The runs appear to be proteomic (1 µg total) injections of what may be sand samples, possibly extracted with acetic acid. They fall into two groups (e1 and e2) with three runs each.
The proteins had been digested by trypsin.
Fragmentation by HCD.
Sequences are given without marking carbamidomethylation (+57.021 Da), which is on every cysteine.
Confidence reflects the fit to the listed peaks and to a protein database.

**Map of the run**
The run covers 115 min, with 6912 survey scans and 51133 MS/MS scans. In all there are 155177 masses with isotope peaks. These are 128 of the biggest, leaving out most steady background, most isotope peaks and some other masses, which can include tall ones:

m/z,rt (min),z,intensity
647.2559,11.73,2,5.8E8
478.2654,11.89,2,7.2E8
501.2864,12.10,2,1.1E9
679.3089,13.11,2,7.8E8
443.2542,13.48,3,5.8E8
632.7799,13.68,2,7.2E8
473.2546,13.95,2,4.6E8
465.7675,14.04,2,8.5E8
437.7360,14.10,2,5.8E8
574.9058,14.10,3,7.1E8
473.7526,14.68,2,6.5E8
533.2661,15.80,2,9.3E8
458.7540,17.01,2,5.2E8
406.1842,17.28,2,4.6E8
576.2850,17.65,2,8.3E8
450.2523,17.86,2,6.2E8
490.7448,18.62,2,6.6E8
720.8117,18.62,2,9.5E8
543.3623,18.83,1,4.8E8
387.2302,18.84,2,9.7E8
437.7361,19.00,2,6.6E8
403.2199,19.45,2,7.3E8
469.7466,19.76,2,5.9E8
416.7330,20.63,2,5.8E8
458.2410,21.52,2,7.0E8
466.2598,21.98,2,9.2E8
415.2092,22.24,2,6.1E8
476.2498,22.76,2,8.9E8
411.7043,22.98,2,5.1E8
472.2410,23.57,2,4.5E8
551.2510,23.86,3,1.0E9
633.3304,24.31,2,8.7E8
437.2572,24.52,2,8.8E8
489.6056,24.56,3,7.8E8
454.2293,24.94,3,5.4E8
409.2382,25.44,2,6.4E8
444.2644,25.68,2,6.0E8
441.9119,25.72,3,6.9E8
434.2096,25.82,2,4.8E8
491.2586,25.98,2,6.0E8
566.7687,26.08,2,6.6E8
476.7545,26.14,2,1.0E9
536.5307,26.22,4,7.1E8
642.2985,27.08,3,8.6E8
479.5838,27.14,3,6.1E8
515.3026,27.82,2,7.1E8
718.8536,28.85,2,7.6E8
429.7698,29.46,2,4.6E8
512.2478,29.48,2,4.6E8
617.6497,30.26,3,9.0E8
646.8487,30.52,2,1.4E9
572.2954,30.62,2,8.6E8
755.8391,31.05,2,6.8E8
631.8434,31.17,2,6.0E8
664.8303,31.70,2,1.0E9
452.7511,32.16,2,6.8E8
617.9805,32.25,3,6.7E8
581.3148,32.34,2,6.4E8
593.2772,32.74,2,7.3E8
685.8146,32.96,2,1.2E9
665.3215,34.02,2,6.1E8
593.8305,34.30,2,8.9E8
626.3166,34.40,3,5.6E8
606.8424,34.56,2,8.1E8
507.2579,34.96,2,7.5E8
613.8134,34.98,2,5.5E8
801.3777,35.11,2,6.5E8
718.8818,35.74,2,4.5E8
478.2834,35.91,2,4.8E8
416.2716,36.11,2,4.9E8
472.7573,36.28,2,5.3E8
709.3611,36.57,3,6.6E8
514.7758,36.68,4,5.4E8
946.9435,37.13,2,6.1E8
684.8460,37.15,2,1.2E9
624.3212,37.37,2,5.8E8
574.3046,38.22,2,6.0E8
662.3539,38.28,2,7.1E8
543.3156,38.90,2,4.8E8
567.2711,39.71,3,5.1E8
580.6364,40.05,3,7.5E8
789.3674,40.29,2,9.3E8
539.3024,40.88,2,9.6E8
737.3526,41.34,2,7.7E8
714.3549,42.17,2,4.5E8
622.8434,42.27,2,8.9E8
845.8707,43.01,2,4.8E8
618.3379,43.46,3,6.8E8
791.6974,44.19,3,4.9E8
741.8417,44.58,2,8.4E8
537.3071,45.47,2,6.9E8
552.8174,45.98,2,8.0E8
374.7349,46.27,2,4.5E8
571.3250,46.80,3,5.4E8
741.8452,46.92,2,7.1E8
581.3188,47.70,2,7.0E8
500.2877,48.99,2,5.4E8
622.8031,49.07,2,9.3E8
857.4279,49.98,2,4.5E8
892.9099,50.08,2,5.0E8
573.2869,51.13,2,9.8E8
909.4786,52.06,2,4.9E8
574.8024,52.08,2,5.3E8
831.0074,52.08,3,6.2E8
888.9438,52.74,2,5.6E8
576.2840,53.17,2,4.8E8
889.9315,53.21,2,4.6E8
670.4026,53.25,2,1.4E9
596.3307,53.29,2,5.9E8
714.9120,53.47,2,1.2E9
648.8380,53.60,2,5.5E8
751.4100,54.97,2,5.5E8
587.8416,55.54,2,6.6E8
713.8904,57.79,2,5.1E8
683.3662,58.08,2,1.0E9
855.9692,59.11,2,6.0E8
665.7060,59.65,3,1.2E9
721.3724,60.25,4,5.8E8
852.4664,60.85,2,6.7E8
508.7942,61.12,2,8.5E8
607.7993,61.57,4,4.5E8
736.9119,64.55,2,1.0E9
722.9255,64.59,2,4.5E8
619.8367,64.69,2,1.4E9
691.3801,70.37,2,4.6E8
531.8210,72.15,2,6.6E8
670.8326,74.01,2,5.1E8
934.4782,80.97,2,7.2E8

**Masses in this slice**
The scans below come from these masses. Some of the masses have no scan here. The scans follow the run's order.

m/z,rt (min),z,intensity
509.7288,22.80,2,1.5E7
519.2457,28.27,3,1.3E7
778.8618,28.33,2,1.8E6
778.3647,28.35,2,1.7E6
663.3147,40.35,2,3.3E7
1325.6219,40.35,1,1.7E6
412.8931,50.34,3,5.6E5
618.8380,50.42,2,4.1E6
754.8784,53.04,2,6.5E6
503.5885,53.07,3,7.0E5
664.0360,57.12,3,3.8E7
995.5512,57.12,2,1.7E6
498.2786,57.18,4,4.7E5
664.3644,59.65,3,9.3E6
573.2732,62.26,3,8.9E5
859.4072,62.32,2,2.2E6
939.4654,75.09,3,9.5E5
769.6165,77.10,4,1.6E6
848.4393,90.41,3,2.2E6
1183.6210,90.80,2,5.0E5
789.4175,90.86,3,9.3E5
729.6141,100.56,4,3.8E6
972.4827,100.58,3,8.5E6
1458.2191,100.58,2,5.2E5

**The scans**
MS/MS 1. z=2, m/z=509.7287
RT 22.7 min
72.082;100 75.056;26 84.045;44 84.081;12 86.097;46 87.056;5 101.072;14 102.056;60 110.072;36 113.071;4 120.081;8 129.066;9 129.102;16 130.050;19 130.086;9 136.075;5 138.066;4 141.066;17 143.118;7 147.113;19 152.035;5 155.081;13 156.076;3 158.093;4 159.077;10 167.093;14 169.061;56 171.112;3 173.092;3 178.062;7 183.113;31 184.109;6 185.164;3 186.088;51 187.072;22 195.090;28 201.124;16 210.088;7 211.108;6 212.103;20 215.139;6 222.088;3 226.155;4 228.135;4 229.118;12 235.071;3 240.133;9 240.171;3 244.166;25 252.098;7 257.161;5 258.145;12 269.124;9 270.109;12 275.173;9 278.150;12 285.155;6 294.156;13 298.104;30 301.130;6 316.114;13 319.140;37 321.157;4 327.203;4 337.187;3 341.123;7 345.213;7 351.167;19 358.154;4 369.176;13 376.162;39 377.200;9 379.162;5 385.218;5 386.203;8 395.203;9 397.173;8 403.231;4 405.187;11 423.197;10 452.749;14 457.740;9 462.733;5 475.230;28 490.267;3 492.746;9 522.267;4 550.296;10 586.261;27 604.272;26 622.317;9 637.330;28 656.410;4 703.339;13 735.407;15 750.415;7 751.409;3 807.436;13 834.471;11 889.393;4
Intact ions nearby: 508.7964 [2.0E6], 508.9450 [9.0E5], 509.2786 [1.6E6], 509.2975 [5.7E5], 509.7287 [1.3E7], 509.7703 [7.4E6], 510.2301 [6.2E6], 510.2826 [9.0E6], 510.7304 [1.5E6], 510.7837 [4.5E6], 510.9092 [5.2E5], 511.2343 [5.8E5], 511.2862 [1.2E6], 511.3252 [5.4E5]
Rank 1: EGEVEVGHY, probability 0.99
Ions assigned: imm V 72.082, a1 102.056, b2-18 169.061, imm E-18 84.045, y3 376.162, y2 319.140, imm H 110.072, b3-18 298.104, y4 475.230, y5-18 586.261, y5 604.272, b2 187.072, internal VGH 294.156, b3 316.114, y6 703.339, internal EVGH 423.197, a2 159.077, b4-18 397.173, y2-18 301.130, imm Y 136.075
Apparently also in the isolation window: GQVLNYTPK, 2+, precursor 510.28. Ions: y1 147.113, b2 186.088, y2 244.166, b3 285.155, y3 345.213, y5 622.317, y6 735.407, y7 834.471

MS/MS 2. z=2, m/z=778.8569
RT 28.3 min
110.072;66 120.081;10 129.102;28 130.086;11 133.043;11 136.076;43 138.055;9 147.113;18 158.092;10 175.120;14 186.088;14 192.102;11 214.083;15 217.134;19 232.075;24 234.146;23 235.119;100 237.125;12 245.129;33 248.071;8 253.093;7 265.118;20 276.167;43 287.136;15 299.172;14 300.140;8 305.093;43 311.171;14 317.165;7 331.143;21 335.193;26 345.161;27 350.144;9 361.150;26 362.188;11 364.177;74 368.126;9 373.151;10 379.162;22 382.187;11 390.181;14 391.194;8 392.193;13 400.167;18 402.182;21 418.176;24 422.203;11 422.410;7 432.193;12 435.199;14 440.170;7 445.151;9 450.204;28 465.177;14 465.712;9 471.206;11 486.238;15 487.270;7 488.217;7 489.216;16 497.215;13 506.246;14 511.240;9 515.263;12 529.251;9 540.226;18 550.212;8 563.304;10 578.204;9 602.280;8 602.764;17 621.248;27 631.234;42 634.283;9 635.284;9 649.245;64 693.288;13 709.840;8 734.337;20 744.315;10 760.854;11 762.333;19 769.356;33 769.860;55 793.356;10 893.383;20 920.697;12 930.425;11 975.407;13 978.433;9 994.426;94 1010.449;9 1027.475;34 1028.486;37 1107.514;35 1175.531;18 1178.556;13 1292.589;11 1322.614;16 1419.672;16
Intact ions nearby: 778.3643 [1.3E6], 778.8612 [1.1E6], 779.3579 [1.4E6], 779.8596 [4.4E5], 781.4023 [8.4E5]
Rank 1: YTNAITCVNEDTR, probability 0.99
Ions assigned: y8 994.426, precursor-18^2 769.860, imm Y 136.076, y2 276.167, y9 1107.514, b4 450.204, b3-18 361.150, b3 379.162, y7 893.383, b2 265.118, internal TNA 287.136, internal NAI 299.172, y1 175.120, y10 1178.556, b4-18 432.193, a2 237.125, y11 1292.589, a4 422.203, imm C(cam) 133.043, y1-17 158.092, y5 634.283, y3 391.194
Apparently also in the isolation window: HPFFPHDDIDTSK, 2+, precursor 778.36. Ions: y1 147.113, y2 234.146, b2 235.119, y3 335.193, b3 382.187, y5 563.304, y7 793.356, y8 930.425, y9 1027.475

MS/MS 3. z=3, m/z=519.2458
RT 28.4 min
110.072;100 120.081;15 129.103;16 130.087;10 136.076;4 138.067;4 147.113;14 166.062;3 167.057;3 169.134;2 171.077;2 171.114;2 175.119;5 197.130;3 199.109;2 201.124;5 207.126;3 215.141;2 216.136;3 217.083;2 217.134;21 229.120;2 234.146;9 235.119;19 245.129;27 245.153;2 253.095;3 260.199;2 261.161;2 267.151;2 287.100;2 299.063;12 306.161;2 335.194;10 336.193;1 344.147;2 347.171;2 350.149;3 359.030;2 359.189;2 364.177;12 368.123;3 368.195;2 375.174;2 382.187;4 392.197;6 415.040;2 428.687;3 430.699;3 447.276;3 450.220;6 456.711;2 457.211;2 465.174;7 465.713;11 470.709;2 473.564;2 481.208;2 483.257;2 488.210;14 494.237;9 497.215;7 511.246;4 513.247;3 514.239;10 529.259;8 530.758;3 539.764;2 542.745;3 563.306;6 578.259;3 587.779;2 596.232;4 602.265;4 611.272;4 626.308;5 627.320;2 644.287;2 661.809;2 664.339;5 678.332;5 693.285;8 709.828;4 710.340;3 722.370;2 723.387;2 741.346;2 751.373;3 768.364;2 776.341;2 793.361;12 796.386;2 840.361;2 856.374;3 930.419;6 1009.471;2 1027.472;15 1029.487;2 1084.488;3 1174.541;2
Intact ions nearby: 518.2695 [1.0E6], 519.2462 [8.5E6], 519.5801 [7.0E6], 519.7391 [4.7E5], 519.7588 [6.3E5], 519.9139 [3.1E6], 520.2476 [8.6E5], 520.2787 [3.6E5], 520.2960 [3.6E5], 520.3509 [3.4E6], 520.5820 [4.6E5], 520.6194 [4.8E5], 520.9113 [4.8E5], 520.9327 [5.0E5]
Rank 1: HPFFPHDDIDTSK, probability 0.99
Ions assigned: imm H 110.072, internal PF 245.129, internal PF-28 217.134, b2 235.119, y1-18 129.103, imm F 120.081, y9 1027.472, y1 147.113, b8-18^2 488.210, b3-18 364.177, y7 793.361, y8^2 465.713, y1-17 130.087, y9^2 514.239, y3 335.194, y2 234.146, b4 529.259, internal PHDDID 693.285, b8^2 497.215, internal PHDD 465.174, internal PFF 392.197, y8 930.419, y5 563.306, y4 450.220, y6 678.332, internal DI-28 201.124, b5 626.308, b3 382.187, b4-18 511.246, b10^2 611.272, b10-18^2 602.265, y12^2 709.828, a2 207.126, internal PHDDI 578.259, y2-18 216.136, precursor-18^3 513.247, b7-18^2 430.699, internal HDD 368.123, internal HD 253.095, internal PHD 350.149, y10^2 587.779, internal DI 229.120, internal DDI 344.147, internal DT 217.083, y7-17 776.341, y10 1174.541, internal HDDI 481.208, y9-18 1009.471, y8-18^2 iso1 457.211, y8-18^2 456.711

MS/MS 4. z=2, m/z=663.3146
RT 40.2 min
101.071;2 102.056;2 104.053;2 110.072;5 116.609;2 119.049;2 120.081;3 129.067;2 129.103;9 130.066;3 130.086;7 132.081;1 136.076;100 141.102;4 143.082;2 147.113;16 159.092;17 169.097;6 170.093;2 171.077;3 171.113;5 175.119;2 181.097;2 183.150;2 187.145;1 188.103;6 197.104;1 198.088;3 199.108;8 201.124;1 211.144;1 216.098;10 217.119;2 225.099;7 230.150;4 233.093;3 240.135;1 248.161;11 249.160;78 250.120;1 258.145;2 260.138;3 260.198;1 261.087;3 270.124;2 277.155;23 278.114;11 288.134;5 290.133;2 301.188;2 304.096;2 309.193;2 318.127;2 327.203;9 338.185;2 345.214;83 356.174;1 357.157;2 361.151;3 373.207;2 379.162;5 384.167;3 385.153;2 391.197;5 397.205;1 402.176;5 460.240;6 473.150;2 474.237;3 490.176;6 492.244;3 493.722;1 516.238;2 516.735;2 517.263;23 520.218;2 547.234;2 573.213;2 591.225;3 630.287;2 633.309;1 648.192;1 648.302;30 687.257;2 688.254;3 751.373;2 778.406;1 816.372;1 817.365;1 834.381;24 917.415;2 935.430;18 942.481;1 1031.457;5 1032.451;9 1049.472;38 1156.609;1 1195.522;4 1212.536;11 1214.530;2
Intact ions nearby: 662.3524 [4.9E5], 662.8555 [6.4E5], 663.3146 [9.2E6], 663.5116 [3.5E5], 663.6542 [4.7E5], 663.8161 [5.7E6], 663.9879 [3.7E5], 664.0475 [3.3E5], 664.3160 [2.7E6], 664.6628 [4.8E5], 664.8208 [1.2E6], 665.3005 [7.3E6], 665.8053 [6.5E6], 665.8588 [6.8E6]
Rank 1: IYNTWMGDPTK, probability 0.99
Ions assigned: imm Y 136.076, y3 345.214, a2 249.160, y9 1049.472, y6 648.302, y7 834.381, b2 277.155, y5 517.263, y8 935.430, imm W 159.092, y1 147.113, internal YN 278.114, y2 248.161, y10 1212.536, internal NT 216.098, y1-18 129.103, y9-17 1032.451, y3-18 327.203, internal PT 199.108, y1-17 130.086, y4 460.240, internal WMGD 490.176, internal NT-28 188.103, internal TW 288.134, y9-18 1031.457, internal NTW 402.176, b3 391.197, internal YNT 379.162, internal PT-28 171.113, y2-18 230.150, internal YNT-18 361.151, internal NTW-18 384.167, internal TW-28 260.138, b4-18 474.237, internal NT-18 198.088, b4 492.244, internal WM 318.127, y8-18 917.415, imm M 104.053, y9-18^2 iso1 516.735, internal TW-18 270.124, y9-18^2 516.238, internal PT-18 181.097, y6-18 630.287, internal WM-28 290.133, internal MGD 304.096, internal YN-28 250.120, y7-18 816.372

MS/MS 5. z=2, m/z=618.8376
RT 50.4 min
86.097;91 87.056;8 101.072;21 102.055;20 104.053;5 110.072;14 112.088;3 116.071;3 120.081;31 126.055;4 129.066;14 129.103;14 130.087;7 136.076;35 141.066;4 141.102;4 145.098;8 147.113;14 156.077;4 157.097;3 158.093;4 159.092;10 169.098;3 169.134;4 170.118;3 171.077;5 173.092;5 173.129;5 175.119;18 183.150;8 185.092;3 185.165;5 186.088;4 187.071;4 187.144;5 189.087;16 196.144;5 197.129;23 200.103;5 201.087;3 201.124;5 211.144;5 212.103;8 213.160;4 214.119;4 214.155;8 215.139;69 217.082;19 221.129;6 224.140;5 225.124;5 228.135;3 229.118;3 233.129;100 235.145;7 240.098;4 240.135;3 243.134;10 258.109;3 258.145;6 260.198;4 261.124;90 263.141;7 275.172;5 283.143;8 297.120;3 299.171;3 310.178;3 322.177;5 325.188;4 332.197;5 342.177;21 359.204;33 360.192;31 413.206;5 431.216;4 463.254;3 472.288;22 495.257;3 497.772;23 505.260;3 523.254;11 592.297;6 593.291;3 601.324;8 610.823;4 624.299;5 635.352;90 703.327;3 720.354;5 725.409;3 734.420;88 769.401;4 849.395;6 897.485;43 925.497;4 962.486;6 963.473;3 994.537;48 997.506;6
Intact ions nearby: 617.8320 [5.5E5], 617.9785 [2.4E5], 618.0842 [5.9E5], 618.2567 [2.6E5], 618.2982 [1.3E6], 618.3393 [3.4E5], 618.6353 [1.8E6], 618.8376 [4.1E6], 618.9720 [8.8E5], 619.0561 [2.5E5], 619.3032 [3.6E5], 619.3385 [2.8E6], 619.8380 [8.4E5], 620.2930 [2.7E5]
Rank 1: EIPYVYIPSR, probability 0.99
Ions assigned: internal PY-28 233.129, imm L/I 86.097, internal PY 261.124, y5 635.352, y6 734.420, a2 215.139, y8 994.537, y7 897.485, imm Y 136.076, y3 359.204, internal PYV 360.192, y8^2 497.772, y4 472.288, y3-17 342.177, a1 102.055, y1 175.119, internal PYVY 523.254, b2 243.134, internal IP-28 183.150, internal YV-28 235.145, internal YV 263.141, b2-18 225.124, internal IP 211.144, b3-18 322.177, y1-17 158.093, internal PS-28 157.097, internal PS 185.092, imm R-17 112.088

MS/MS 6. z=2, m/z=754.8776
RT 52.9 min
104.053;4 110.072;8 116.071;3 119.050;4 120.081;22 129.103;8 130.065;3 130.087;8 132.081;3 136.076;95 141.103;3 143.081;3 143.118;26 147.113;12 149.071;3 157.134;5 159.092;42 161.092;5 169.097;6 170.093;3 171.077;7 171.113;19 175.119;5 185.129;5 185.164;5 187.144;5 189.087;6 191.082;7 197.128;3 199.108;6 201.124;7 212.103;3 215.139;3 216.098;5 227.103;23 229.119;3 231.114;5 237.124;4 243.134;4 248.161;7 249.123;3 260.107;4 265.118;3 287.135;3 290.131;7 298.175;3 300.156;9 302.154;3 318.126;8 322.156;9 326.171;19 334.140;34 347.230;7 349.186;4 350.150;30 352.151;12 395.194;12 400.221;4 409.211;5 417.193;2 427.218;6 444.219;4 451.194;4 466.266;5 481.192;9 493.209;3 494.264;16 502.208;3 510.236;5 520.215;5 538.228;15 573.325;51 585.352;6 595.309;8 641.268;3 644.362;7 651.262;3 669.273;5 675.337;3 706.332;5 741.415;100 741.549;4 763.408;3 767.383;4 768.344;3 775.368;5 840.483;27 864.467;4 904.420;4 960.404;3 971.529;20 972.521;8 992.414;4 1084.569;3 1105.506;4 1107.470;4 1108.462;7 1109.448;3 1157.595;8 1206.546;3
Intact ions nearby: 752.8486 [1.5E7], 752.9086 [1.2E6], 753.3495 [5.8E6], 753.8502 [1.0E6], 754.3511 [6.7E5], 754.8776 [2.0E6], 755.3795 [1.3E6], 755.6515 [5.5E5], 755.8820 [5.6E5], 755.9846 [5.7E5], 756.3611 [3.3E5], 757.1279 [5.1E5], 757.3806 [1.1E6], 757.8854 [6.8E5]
Rank 1: STYWMVPAPEVTK, probability 0.99
Ions assigned: y7 741.415, imm Y 136.076, y5 573.325, imm W 159.092, b3-18 334.140, internal YW 350.150, y8 840.483, internal PE 227.103, y9 971.529, internal PEV 326.171, internal PAPEV 494.264, b4 538.228, internal PAPE 395.194, b3 352.151, y1 147.113, internal YW-28 322.156, internal YWM 481.192, internal PAPEVT 595.309, internal WM 318.126, y1-17 130.087, y1-18 129.103, y10 1157.595, y3 347.230, internal VT 201.124, y6 644.362, b2-18 171.077, internal WM-28 290.131, y2 248.161, b2 189.087, internal PEVT 427.218, internal PE-28 199.108, internal PA 169.097, b4-18 520.215, b5 669.273, a4 510.236, internal MV 231.114, a2 161.092, imm M 104.053, internal TY-28 237.124, internal VP 197.128, internal EV 229.119, internal TY 265.118, internal PA-28 141.103, b5-18 651.262, b6 768.344, internal WMV 417.193

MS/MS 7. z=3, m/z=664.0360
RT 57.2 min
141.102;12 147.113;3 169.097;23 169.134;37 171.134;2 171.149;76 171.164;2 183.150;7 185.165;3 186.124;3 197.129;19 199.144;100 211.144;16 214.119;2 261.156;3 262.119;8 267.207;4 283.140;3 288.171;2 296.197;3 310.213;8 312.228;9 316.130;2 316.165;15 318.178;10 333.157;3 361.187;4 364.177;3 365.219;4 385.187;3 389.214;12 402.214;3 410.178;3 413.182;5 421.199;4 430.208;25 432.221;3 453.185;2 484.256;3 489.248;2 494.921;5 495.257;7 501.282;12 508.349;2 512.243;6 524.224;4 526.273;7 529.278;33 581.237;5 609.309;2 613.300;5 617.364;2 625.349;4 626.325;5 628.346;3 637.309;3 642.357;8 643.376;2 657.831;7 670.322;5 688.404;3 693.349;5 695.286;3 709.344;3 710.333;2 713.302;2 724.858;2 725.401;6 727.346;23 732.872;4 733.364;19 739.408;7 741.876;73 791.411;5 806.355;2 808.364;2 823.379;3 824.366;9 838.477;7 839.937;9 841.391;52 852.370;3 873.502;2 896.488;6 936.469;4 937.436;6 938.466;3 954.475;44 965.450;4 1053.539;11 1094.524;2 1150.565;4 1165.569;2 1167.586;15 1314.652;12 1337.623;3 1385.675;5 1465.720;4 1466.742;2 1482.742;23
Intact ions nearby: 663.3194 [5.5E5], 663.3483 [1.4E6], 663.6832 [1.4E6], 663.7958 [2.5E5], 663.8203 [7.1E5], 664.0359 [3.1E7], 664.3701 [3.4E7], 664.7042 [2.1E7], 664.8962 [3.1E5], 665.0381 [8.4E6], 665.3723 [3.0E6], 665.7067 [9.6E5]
Rank 1: VVLPVPAFNVINGGSHAGNK, probability 0.99
Ions assigned: b2 199.144, a2 171.149, y15^2 741.876, y9 841.391, y10 954.475, internal PV-28 169.134, internal PAFNV 529.278, internal PAFN 430.208, y8 727.346, y15 1482.742, internal PA 169.097, y15-17^2 733.364, internal PV 197.129, internal LP 211.144, internal PAF 316.165, y12 1167.586, internal PA-28 141.102, y13 1314.652, y4 389.214, y11 1053.539, y3 318.178, y9-17 824.366, b3 312.228, y17^2 839.937, internal VLP 310.213, internal PAFNVI 642.357, internal FN 262.119, y5 526.273, internal LP-28 183.150, y13^2 657.831, internal PVPAFN 626.325, y6 613.300, y7 670.322, y16^2 791.411, y14^2 693.349, y12-17 1150.565, internal FNV 361.187, y15-17 1465.720, y10-18 936.469, y15-18^2 732.872, internal PVPA 365.219, y9^2 421.199, y8-18 709.344, y9-18 823.379, y2 261.156, y1 147.113, internal AFNV 432.221, internal NV-28 186.124, y8^2 364.177, internal AFN 333.157, b5 508.349, internal NV 214.119

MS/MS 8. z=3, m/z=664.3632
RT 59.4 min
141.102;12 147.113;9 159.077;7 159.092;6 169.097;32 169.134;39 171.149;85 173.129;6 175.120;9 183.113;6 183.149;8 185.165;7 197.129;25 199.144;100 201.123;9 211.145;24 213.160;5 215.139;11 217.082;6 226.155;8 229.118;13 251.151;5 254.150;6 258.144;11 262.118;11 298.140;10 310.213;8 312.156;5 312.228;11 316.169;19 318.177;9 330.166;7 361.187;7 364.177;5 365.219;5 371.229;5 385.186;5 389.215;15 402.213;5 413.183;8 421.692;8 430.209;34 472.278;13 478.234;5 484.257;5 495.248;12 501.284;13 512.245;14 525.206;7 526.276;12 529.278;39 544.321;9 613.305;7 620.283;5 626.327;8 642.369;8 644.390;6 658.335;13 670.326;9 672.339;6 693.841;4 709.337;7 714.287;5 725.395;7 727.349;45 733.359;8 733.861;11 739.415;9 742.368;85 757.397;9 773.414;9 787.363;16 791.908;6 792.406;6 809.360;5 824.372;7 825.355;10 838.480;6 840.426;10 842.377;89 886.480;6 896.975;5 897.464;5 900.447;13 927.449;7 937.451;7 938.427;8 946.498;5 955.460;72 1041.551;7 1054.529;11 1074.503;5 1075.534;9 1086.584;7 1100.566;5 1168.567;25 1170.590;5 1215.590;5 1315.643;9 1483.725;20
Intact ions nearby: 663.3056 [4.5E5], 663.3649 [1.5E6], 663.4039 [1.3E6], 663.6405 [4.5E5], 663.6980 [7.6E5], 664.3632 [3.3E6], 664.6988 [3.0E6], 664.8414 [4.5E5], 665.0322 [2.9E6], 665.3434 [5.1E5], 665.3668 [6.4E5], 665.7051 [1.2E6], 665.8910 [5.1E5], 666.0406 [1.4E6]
Compared with scan 7, the neutral mass is about 0.98 Da heavier. Shared peaks include that scan's y1, y3, y4, y5, y6, y7, y8 and y8^2. Shifted by that mass, divided by the ion's charge: scan 7's y9 to 842.377, y9^2 to 421.692, y10 to 955.460, y11 to 1054.529, y12 to 1168.567.
Rank 1: VVLPVPAFNVIN(deam)GGSHAGNK, probability 0.99
Ions assigned: b2 199.144, y9 842.377, a2 171.149, y15^2 742.368, y10 955.460, y8 727.349, internal PV-28 169.134, internal PAFNV 529.278, internal PAFN 430.209, internal PA 169.097, y12 1168.567, internal PV 197.129, internal LP 211.145, y15 1483.725, y4 389.215, internal IN(deam) 229.118, internal PA-28 141.102, y5 526.276, y15-17^2 733.861, b3 312.228, internal FN 262.118, y11 1054.529, y17^2 840.426, y9-17 825.355, internal IN(deam)-28 201.123, y13 1315.643, y3 318.177, y1 147.113, y7 670.326, y9^2 421.692, internal LP-28 183.149, internal PVPAFN 626.327, y15-18^2 733.359, y10-17 938.427, internal VLP 310.213, y9-17^2 413.183, y9-18 824.372, internal VL-28 185.165, y10-18 937.451, internal FNV 361.187, y6 613.305, y8-18 709.337, y16^2 iso1 792.406, y16^2 791.908, y8^2 364.177, y18^2 896.975, y10^2 478.234, internal PVPA 365.219, internal VL 213.160, y19^2 946.498, y14^2 693.841

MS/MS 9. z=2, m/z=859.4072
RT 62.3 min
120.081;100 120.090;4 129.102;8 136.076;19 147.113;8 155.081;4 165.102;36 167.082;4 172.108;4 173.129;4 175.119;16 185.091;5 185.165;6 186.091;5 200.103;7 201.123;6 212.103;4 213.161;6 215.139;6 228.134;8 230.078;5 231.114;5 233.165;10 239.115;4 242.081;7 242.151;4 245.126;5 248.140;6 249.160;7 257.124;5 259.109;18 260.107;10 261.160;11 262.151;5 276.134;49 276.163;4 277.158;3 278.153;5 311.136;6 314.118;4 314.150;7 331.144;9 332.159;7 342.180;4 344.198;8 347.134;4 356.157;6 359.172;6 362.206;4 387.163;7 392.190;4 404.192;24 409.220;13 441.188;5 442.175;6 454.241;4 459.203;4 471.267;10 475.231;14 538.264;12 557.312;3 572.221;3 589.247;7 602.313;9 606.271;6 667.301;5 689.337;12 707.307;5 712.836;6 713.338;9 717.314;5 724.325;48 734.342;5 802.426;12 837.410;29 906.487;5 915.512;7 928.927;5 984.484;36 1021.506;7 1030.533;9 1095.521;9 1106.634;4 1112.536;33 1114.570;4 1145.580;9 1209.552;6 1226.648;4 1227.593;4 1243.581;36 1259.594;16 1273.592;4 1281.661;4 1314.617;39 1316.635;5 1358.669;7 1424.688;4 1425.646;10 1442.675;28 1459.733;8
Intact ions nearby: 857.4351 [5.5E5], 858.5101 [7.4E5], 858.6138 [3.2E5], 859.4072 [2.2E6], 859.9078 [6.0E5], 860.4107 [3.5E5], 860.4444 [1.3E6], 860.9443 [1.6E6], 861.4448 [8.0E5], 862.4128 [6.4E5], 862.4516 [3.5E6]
Rank 1: FQQAMQFIGEEFSR, probability 0.99
Ions assigned: imm F 120.081, b2 276.134, y6 724.325, y11 1314.617, y10 1243.581, y8 984.484, y9 1112.536, y7 837.410, y12 1442.675, b3 404.192, b2-17 259.109, y1 175.119, b4 475.231, y3 409.220, y4 538.264, internal FI 261.160, internal FI-28 233.165, internal MQ 260.107, y12-17 1425.646, internal QAM 331.144, y12-18^2 iso1 713.338, y9-17 1095.521, b3-17 387.163, b5-17 589.247, internal QA 200.103, y12-18^2 712.836, b5 606.271, a2 248.140, y2-17 245.126, y2 262.151, internal QQ 257.124, y5 667.301, y6-17 707.307, internal QQAM 459.203, internal QA-28 172.108, y3-17 392.190

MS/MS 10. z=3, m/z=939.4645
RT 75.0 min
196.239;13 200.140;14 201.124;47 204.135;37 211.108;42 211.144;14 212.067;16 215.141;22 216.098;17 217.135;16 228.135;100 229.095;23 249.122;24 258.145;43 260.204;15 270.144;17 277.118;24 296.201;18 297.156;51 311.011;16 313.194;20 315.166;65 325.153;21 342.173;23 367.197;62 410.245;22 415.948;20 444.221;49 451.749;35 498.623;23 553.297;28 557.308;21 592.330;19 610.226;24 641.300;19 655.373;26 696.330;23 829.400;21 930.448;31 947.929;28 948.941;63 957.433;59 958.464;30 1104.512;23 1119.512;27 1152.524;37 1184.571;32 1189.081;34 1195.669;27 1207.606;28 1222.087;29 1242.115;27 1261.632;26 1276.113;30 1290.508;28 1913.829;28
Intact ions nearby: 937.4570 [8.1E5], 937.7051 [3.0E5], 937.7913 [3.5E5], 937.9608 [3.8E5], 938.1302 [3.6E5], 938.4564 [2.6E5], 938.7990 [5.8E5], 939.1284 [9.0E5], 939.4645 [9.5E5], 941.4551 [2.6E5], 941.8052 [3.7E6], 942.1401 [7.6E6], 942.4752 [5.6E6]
Rank 1: no confident match

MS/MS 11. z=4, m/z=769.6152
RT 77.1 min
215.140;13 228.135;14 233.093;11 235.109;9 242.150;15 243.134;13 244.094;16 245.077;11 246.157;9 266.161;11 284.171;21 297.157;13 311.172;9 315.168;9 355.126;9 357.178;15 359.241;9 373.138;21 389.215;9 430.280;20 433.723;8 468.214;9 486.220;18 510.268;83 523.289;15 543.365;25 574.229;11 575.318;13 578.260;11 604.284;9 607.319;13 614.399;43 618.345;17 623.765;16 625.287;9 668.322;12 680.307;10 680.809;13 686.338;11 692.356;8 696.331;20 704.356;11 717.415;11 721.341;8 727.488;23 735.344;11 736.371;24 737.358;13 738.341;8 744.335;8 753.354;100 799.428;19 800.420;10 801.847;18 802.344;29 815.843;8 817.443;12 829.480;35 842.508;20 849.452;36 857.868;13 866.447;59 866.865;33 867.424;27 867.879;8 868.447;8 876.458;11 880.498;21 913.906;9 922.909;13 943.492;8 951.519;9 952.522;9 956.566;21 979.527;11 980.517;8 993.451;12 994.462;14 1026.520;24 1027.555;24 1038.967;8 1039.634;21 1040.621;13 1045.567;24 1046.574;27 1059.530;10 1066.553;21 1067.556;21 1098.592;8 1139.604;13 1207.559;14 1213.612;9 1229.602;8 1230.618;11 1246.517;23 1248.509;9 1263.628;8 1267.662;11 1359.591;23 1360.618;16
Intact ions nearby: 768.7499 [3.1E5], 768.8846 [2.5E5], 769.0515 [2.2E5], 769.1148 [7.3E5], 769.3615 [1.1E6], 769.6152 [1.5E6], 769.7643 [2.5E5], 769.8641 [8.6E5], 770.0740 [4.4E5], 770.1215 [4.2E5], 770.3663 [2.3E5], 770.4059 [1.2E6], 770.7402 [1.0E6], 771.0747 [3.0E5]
Rank 1: TPTADNHYSCVIQDELYSILGADPEHK at M+2, probability 0.99
Ions assigned: y7 753.354, y4 510.268, y8 866.447, b14^2 iso1 802.344, y13^2 736.371, b12 1359.591, b11 1246.517, internal QDE 373.138, y2 284.171, y10 1066.553, y10 iso1 1067.556, y6 696.331, b14^2 801.847, b5 486.220, internal GAD 244.094, b11^2 623.765, internal LGA 242.150, internal IQD 357.178, b12^2 iso1 680.809, b16^2 922.909, y2-18 266.161, b10^2 574.229, y9 979.527, y7-18 735.344, b12^2 680.307, y5 625.287, b5-18 468.214, internal QDE-18 355.126, b16-18^2 913.906, b13^2 744.335, y8^2 433.723

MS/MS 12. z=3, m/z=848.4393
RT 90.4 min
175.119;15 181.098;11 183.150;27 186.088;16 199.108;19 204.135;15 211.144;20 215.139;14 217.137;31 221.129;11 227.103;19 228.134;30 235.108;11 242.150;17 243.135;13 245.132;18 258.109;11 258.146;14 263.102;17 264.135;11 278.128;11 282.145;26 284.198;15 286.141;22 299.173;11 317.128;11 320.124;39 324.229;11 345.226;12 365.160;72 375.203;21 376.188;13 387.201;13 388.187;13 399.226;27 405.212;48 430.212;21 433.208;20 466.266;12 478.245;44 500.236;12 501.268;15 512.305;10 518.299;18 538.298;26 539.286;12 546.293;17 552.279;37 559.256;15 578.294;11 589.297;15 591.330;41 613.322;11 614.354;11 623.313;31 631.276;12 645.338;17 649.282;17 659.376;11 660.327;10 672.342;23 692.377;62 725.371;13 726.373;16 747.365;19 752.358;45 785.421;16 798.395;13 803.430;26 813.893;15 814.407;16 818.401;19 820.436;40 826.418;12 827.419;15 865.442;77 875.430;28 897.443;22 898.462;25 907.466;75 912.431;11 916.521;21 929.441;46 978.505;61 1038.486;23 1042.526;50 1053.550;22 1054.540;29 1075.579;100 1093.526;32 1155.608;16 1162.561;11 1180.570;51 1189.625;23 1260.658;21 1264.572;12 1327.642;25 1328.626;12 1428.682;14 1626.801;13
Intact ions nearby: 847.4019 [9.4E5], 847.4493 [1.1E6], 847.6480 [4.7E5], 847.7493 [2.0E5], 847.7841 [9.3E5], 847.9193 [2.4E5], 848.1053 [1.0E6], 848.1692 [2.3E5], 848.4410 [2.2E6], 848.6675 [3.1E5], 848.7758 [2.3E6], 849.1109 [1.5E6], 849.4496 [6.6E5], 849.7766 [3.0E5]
Rank 1: IMGQLEEQLLQANPILEAFGNSK, probability 0.90
Ions assigned: y10 1075.579, y8 865.442, b9 1042.526, y4 405.212, b8 929.441, y7 752.358, y5 552.279, a2 217.137, y6 623.313, y10^2 538.298, y11 1189.625, b6 672.342, b4 430.212, y12 1260.658, b2 245.132, b10 1155.608, y4-18 387.201, y4-17 388.187, internal QLEE 500.236, internal PIL 324.229, internal MGQ 317.128, internal GQL 299.173
Apparently also in the isolation window: LNFIDVATGSLGQGLGVATGMAYVGK, 3+, precursor 847.11. Ions: y2 204.135, b2 228.134, b3 375.203, y4 466.266, y7 725.371, y8 826.418

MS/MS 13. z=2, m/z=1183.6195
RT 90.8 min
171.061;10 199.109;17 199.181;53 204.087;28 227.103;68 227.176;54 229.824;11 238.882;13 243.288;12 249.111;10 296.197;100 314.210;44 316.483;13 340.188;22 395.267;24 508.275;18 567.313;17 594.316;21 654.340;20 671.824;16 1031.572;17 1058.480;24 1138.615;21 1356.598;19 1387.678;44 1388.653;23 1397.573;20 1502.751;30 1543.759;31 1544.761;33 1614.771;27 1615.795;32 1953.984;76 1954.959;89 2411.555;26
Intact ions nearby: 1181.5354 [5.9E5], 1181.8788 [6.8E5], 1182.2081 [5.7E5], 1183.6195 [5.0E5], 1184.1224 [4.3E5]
Rank 1: IISVPEIAGVSELYDWYANVK, probability 0.90
Ions assigned: b3-18 296.197, y17 1953.984, internal PE 227.103, b2 227.176, a2 199.181, b3 314.210, y11 1387.678, y13 iso1 1544.761, y13 1543.759, y14 1614.771, b4-18 395.267, y8 1058.480, internal PEI 340.188, y5 594.316, internal PEIAGV 567.313, internal PE-28 199.109

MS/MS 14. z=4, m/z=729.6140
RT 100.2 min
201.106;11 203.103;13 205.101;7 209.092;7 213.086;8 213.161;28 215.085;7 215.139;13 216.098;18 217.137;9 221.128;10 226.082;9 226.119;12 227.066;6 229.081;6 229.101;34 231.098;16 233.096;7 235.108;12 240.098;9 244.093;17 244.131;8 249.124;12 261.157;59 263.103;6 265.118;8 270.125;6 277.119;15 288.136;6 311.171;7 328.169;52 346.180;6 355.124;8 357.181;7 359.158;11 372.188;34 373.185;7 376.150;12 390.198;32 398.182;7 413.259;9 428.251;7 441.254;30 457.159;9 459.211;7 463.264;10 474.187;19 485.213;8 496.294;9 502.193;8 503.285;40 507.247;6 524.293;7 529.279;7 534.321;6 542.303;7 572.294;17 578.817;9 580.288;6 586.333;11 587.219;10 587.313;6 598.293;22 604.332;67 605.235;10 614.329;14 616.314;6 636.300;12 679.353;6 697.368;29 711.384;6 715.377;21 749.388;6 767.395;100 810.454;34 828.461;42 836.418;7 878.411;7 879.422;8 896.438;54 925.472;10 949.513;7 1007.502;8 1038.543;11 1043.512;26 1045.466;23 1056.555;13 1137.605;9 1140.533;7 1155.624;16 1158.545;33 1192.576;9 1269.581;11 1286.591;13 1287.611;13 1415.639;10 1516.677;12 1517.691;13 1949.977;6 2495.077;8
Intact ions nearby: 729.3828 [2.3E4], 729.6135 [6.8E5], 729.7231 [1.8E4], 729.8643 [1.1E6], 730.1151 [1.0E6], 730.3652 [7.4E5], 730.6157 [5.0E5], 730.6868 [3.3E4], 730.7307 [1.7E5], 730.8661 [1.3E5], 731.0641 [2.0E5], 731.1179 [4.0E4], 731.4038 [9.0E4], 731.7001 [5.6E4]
Rank 1: VLSQWTLPMVLMTEQDFEYTLENK, probability 0.99
Ions assigned: y6 767.395, y5 604.332, y2 261.157, y7 896.438, internal PMV 328.169, b7 828.461, y4 503.285, y3-18 372.188, internal PM 229.101, b7-18 810.454, y9 1158.545, y3 390.198, internal LPMV 441.254, b6-18 697.368, b2 213.161, y8 1043.512, b6 715.377, internal TEQD 474.187, internal SQ 216.098, internal PMVLM 572.294, internal QD 244.093, b10 1155.624, internal TE 231.098, internal FE 277.119, b5 614.329, b9 1056.555, y12 iso1 1517.691, y10 1286.591, internal TL 215.139, internal TE-28 203.103, y12 1516.677, internal FE-28 249.124, internal DF-28 235.108, internal PM-28 201.106, a5 586.333, y10-17 1269.581, b9-18 1038.543, internal TEQ 359.158, y11 1415.639, b10-18 1137.605, y2-17 244.131, internal YT 265.118, internal TE-18 213.086, y7-17 879.422, internal MT-18 215.085, internal QWTL 529.279, y9-18 1140.533, internal LEN 357.181, internal MT-28 205.101, b4 428.251, internal MT 233.096, internal LMT 346.180, internal WT 288.136, internal DF 263.103, internal EYTL 507.247, internal WT-18 270.125, y6-18 749.388

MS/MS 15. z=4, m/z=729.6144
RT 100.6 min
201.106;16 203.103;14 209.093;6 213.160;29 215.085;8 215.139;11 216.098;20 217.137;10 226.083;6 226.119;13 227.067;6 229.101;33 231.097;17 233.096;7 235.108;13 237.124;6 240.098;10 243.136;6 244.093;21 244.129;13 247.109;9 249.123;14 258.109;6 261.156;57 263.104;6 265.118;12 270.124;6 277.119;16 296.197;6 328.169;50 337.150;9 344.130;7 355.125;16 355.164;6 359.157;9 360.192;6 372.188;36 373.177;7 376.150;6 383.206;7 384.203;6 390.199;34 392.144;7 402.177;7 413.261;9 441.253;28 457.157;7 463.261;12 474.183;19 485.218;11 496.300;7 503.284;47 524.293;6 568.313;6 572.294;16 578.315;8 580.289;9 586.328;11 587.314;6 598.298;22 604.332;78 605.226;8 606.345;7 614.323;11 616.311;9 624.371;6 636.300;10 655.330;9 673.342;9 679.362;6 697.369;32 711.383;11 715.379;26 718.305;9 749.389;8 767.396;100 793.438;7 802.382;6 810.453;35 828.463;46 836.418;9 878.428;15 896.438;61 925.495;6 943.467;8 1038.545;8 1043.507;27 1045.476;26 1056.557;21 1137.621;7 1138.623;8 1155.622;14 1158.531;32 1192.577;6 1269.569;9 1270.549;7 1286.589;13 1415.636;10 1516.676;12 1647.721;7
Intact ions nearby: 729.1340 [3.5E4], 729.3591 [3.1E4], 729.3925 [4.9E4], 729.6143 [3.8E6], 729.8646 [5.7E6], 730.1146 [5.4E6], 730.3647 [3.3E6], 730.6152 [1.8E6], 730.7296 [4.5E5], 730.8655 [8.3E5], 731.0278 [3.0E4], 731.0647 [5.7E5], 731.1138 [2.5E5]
Same precursor as scan 14 and at about the same time. Shared peaks include that scan's y5, y6, y7, y8, y9, y10, y11 and y12.
Rank 1: VLSQWTLPMVLMTEQDFEYTLENK, probability 0.99
Ions assigned: y6 767.396, y5 604.332, y7 896.438, y2 261.156, internal PMV 328.169, y4 503.284, b7 828.463, y3-18 372.188, b7-18 810.453, y3 390.199, internal PM 229.101, y9 1158.531, b6-18 697.369, b2 213.160, internal LPMV 441.253, y8 1043.507, b6 715.379, internal QD 244.093, b9 1056.557, internal SQ 216.098, internal TEQD 474.183, internal TE 231.097, internal FE 277.119, internal PM-28 201.106, internal PMVLM 572.294, y7-18 878.428, internal FE-28 249.123, b10 1155.622, internal TE-28 203.103, y2-17 244.129, internal DF-28 235.108, y10 1286.589, y12 1516.676, internal YT 265.118, internal TL 215.139, internal EQ-18 240.098, y11 1415.636, internal YT-18 247.109, internal TEQ 359.157, y10-17 1269.569, internal PMVLMT 673.342, b9-18 1038.545, y6-18 749.389, internal MT-18 215.085, b10-18 iso1 1138.623, b10-18 1137.621, internal DFE 392.144, y13 1647.721, internal MT 233.096, y3-17 373.177, internal SQW 402.177, y6^2 384.203, internal EQ 258.109, internal DF 263.104, internal YT-28 237.124, internal LE 243.136

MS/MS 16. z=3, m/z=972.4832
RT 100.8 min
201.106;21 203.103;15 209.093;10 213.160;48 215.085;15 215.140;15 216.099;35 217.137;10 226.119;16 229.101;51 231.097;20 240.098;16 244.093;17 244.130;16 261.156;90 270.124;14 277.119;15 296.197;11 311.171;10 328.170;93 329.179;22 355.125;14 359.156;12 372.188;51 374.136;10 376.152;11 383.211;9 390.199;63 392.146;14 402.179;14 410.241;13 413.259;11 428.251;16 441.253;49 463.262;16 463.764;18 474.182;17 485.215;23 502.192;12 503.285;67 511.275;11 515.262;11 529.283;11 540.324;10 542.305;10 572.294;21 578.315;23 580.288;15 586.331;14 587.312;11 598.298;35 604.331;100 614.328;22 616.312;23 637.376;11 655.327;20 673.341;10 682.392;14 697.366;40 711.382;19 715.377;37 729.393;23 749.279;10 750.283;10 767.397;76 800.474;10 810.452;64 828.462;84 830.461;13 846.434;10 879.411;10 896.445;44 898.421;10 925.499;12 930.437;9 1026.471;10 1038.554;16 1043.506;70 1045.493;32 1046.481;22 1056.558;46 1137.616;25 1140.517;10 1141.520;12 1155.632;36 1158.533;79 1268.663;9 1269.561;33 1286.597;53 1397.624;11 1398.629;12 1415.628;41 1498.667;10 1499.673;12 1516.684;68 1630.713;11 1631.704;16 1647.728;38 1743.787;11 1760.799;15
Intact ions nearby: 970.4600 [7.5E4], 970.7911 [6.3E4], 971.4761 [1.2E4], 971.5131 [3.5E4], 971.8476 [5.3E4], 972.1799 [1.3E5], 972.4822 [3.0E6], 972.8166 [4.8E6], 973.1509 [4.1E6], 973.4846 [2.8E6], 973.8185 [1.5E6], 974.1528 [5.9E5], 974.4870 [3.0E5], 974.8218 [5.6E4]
The same neutral mass as scan 15, at another charge and at about the same time. Recurring here: scan 15's y6, y7, y8, y9, y10, y11, y12 and y13.
Rank 1: VLSQWTLPMVLMTEQDFEYTLENK, probability 0.99
Ions assigned: y5 604.331, internal PMV 328.170, y2 261.156, b7 828.462, y9 1158.533, y6 767.397, y8 1043.506, y12 1516.684, y4 503.285, b7-18 810.452, y3 390.199, y10 1286.597, y3-18 372.188, internal PM 229.101, internal LPMV 441.253, b2 213.160, b9 1056.558, y7 896.445, y11 1415.628, b6-18 697.366, y13 1647.728, b6 715.377, b10 1155.632, internal SQ 216.099, y10-17 1269.561, b10-18 1137.616, b5 614.328, internal PMVLM 572.294, internal PM-28 201.106, internal TE 231.097, internal QD 244.093, internal TEQD 474.182, y2-17 244.130, b4 428.251, b9-18 1038.554, y13-17 iso1 1631.704, y14 1760.799, internal TL 215.140, internal TE-28 203.103, internal FE 277.119, internal DFE 392.146, internal SQW 402.179, b4-18 410.241, internal TEQ 359.156, y11-17 1398.629, y12-17 1499.673, y9-17 1141.520, internal LSQW 515.262, y11-18 1397.624, y14-17 1743.787, y13-17 1630.713, y5-17 587.312, internal PMVLMT 673.341, y7-17 879.411, y8-17 1026.471, internal DFE-18 374.136, y12-18 1498.667, y9-18 1140.517, y15^2 930.437

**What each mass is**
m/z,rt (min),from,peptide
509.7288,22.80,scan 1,EGEVEVGHY
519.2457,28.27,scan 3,HPFFPHDDIDTSK
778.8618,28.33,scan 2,YTNAITCVNEDTR
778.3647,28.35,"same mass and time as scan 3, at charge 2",HPFFPHDDIDTSK
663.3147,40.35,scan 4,IYNTWMGDPTK
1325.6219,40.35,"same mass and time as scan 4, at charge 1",IYNTWMGDPTK
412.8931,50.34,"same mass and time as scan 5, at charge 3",EIPYVYIPSR
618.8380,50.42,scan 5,EIPYVYIPSR
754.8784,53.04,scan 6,STYWMVPAPEVTK
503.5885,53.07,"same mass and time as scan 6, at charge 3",STYWMVPAPEVTK
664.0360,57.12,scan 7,VVLPVPAFNVINGGSHAGNK
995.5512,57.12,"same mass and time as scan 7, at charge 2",VVLPVPAFNVINGGSHAGNK
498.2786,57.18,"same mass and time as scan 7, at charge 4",VVLPVPAFNVINGGSHAGNK
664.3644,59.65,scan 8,VVLPVPAFNVIN(deam)GGSHAGNK
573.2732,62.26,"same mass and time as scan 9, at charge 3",FQQAMQFIGEEFSR
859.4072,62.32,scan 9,FQQAMQFIGEEFSR
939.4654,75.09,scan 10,unknown
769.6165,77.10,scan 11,TPTADNHYSCVIQDELYSILGADPEHK at M+2
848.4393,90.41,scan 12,IMGQLEEQLLQANPILEAFGNSK
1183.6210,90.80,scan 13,IISVPEIAGVSELYDWYANVK
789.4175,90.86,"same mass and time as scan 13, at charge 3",IISVPEIAGVSELYDWYANVK
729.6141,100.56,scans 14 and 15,VLSQWTLPMVLMTEQDFEYTLENK
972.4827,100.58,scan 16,VLSQWTLPMVLMTEQDFEYTLENK
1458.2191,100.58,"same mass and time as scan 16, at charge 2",VLSQWTLPMVLMTEQDFEYTLENK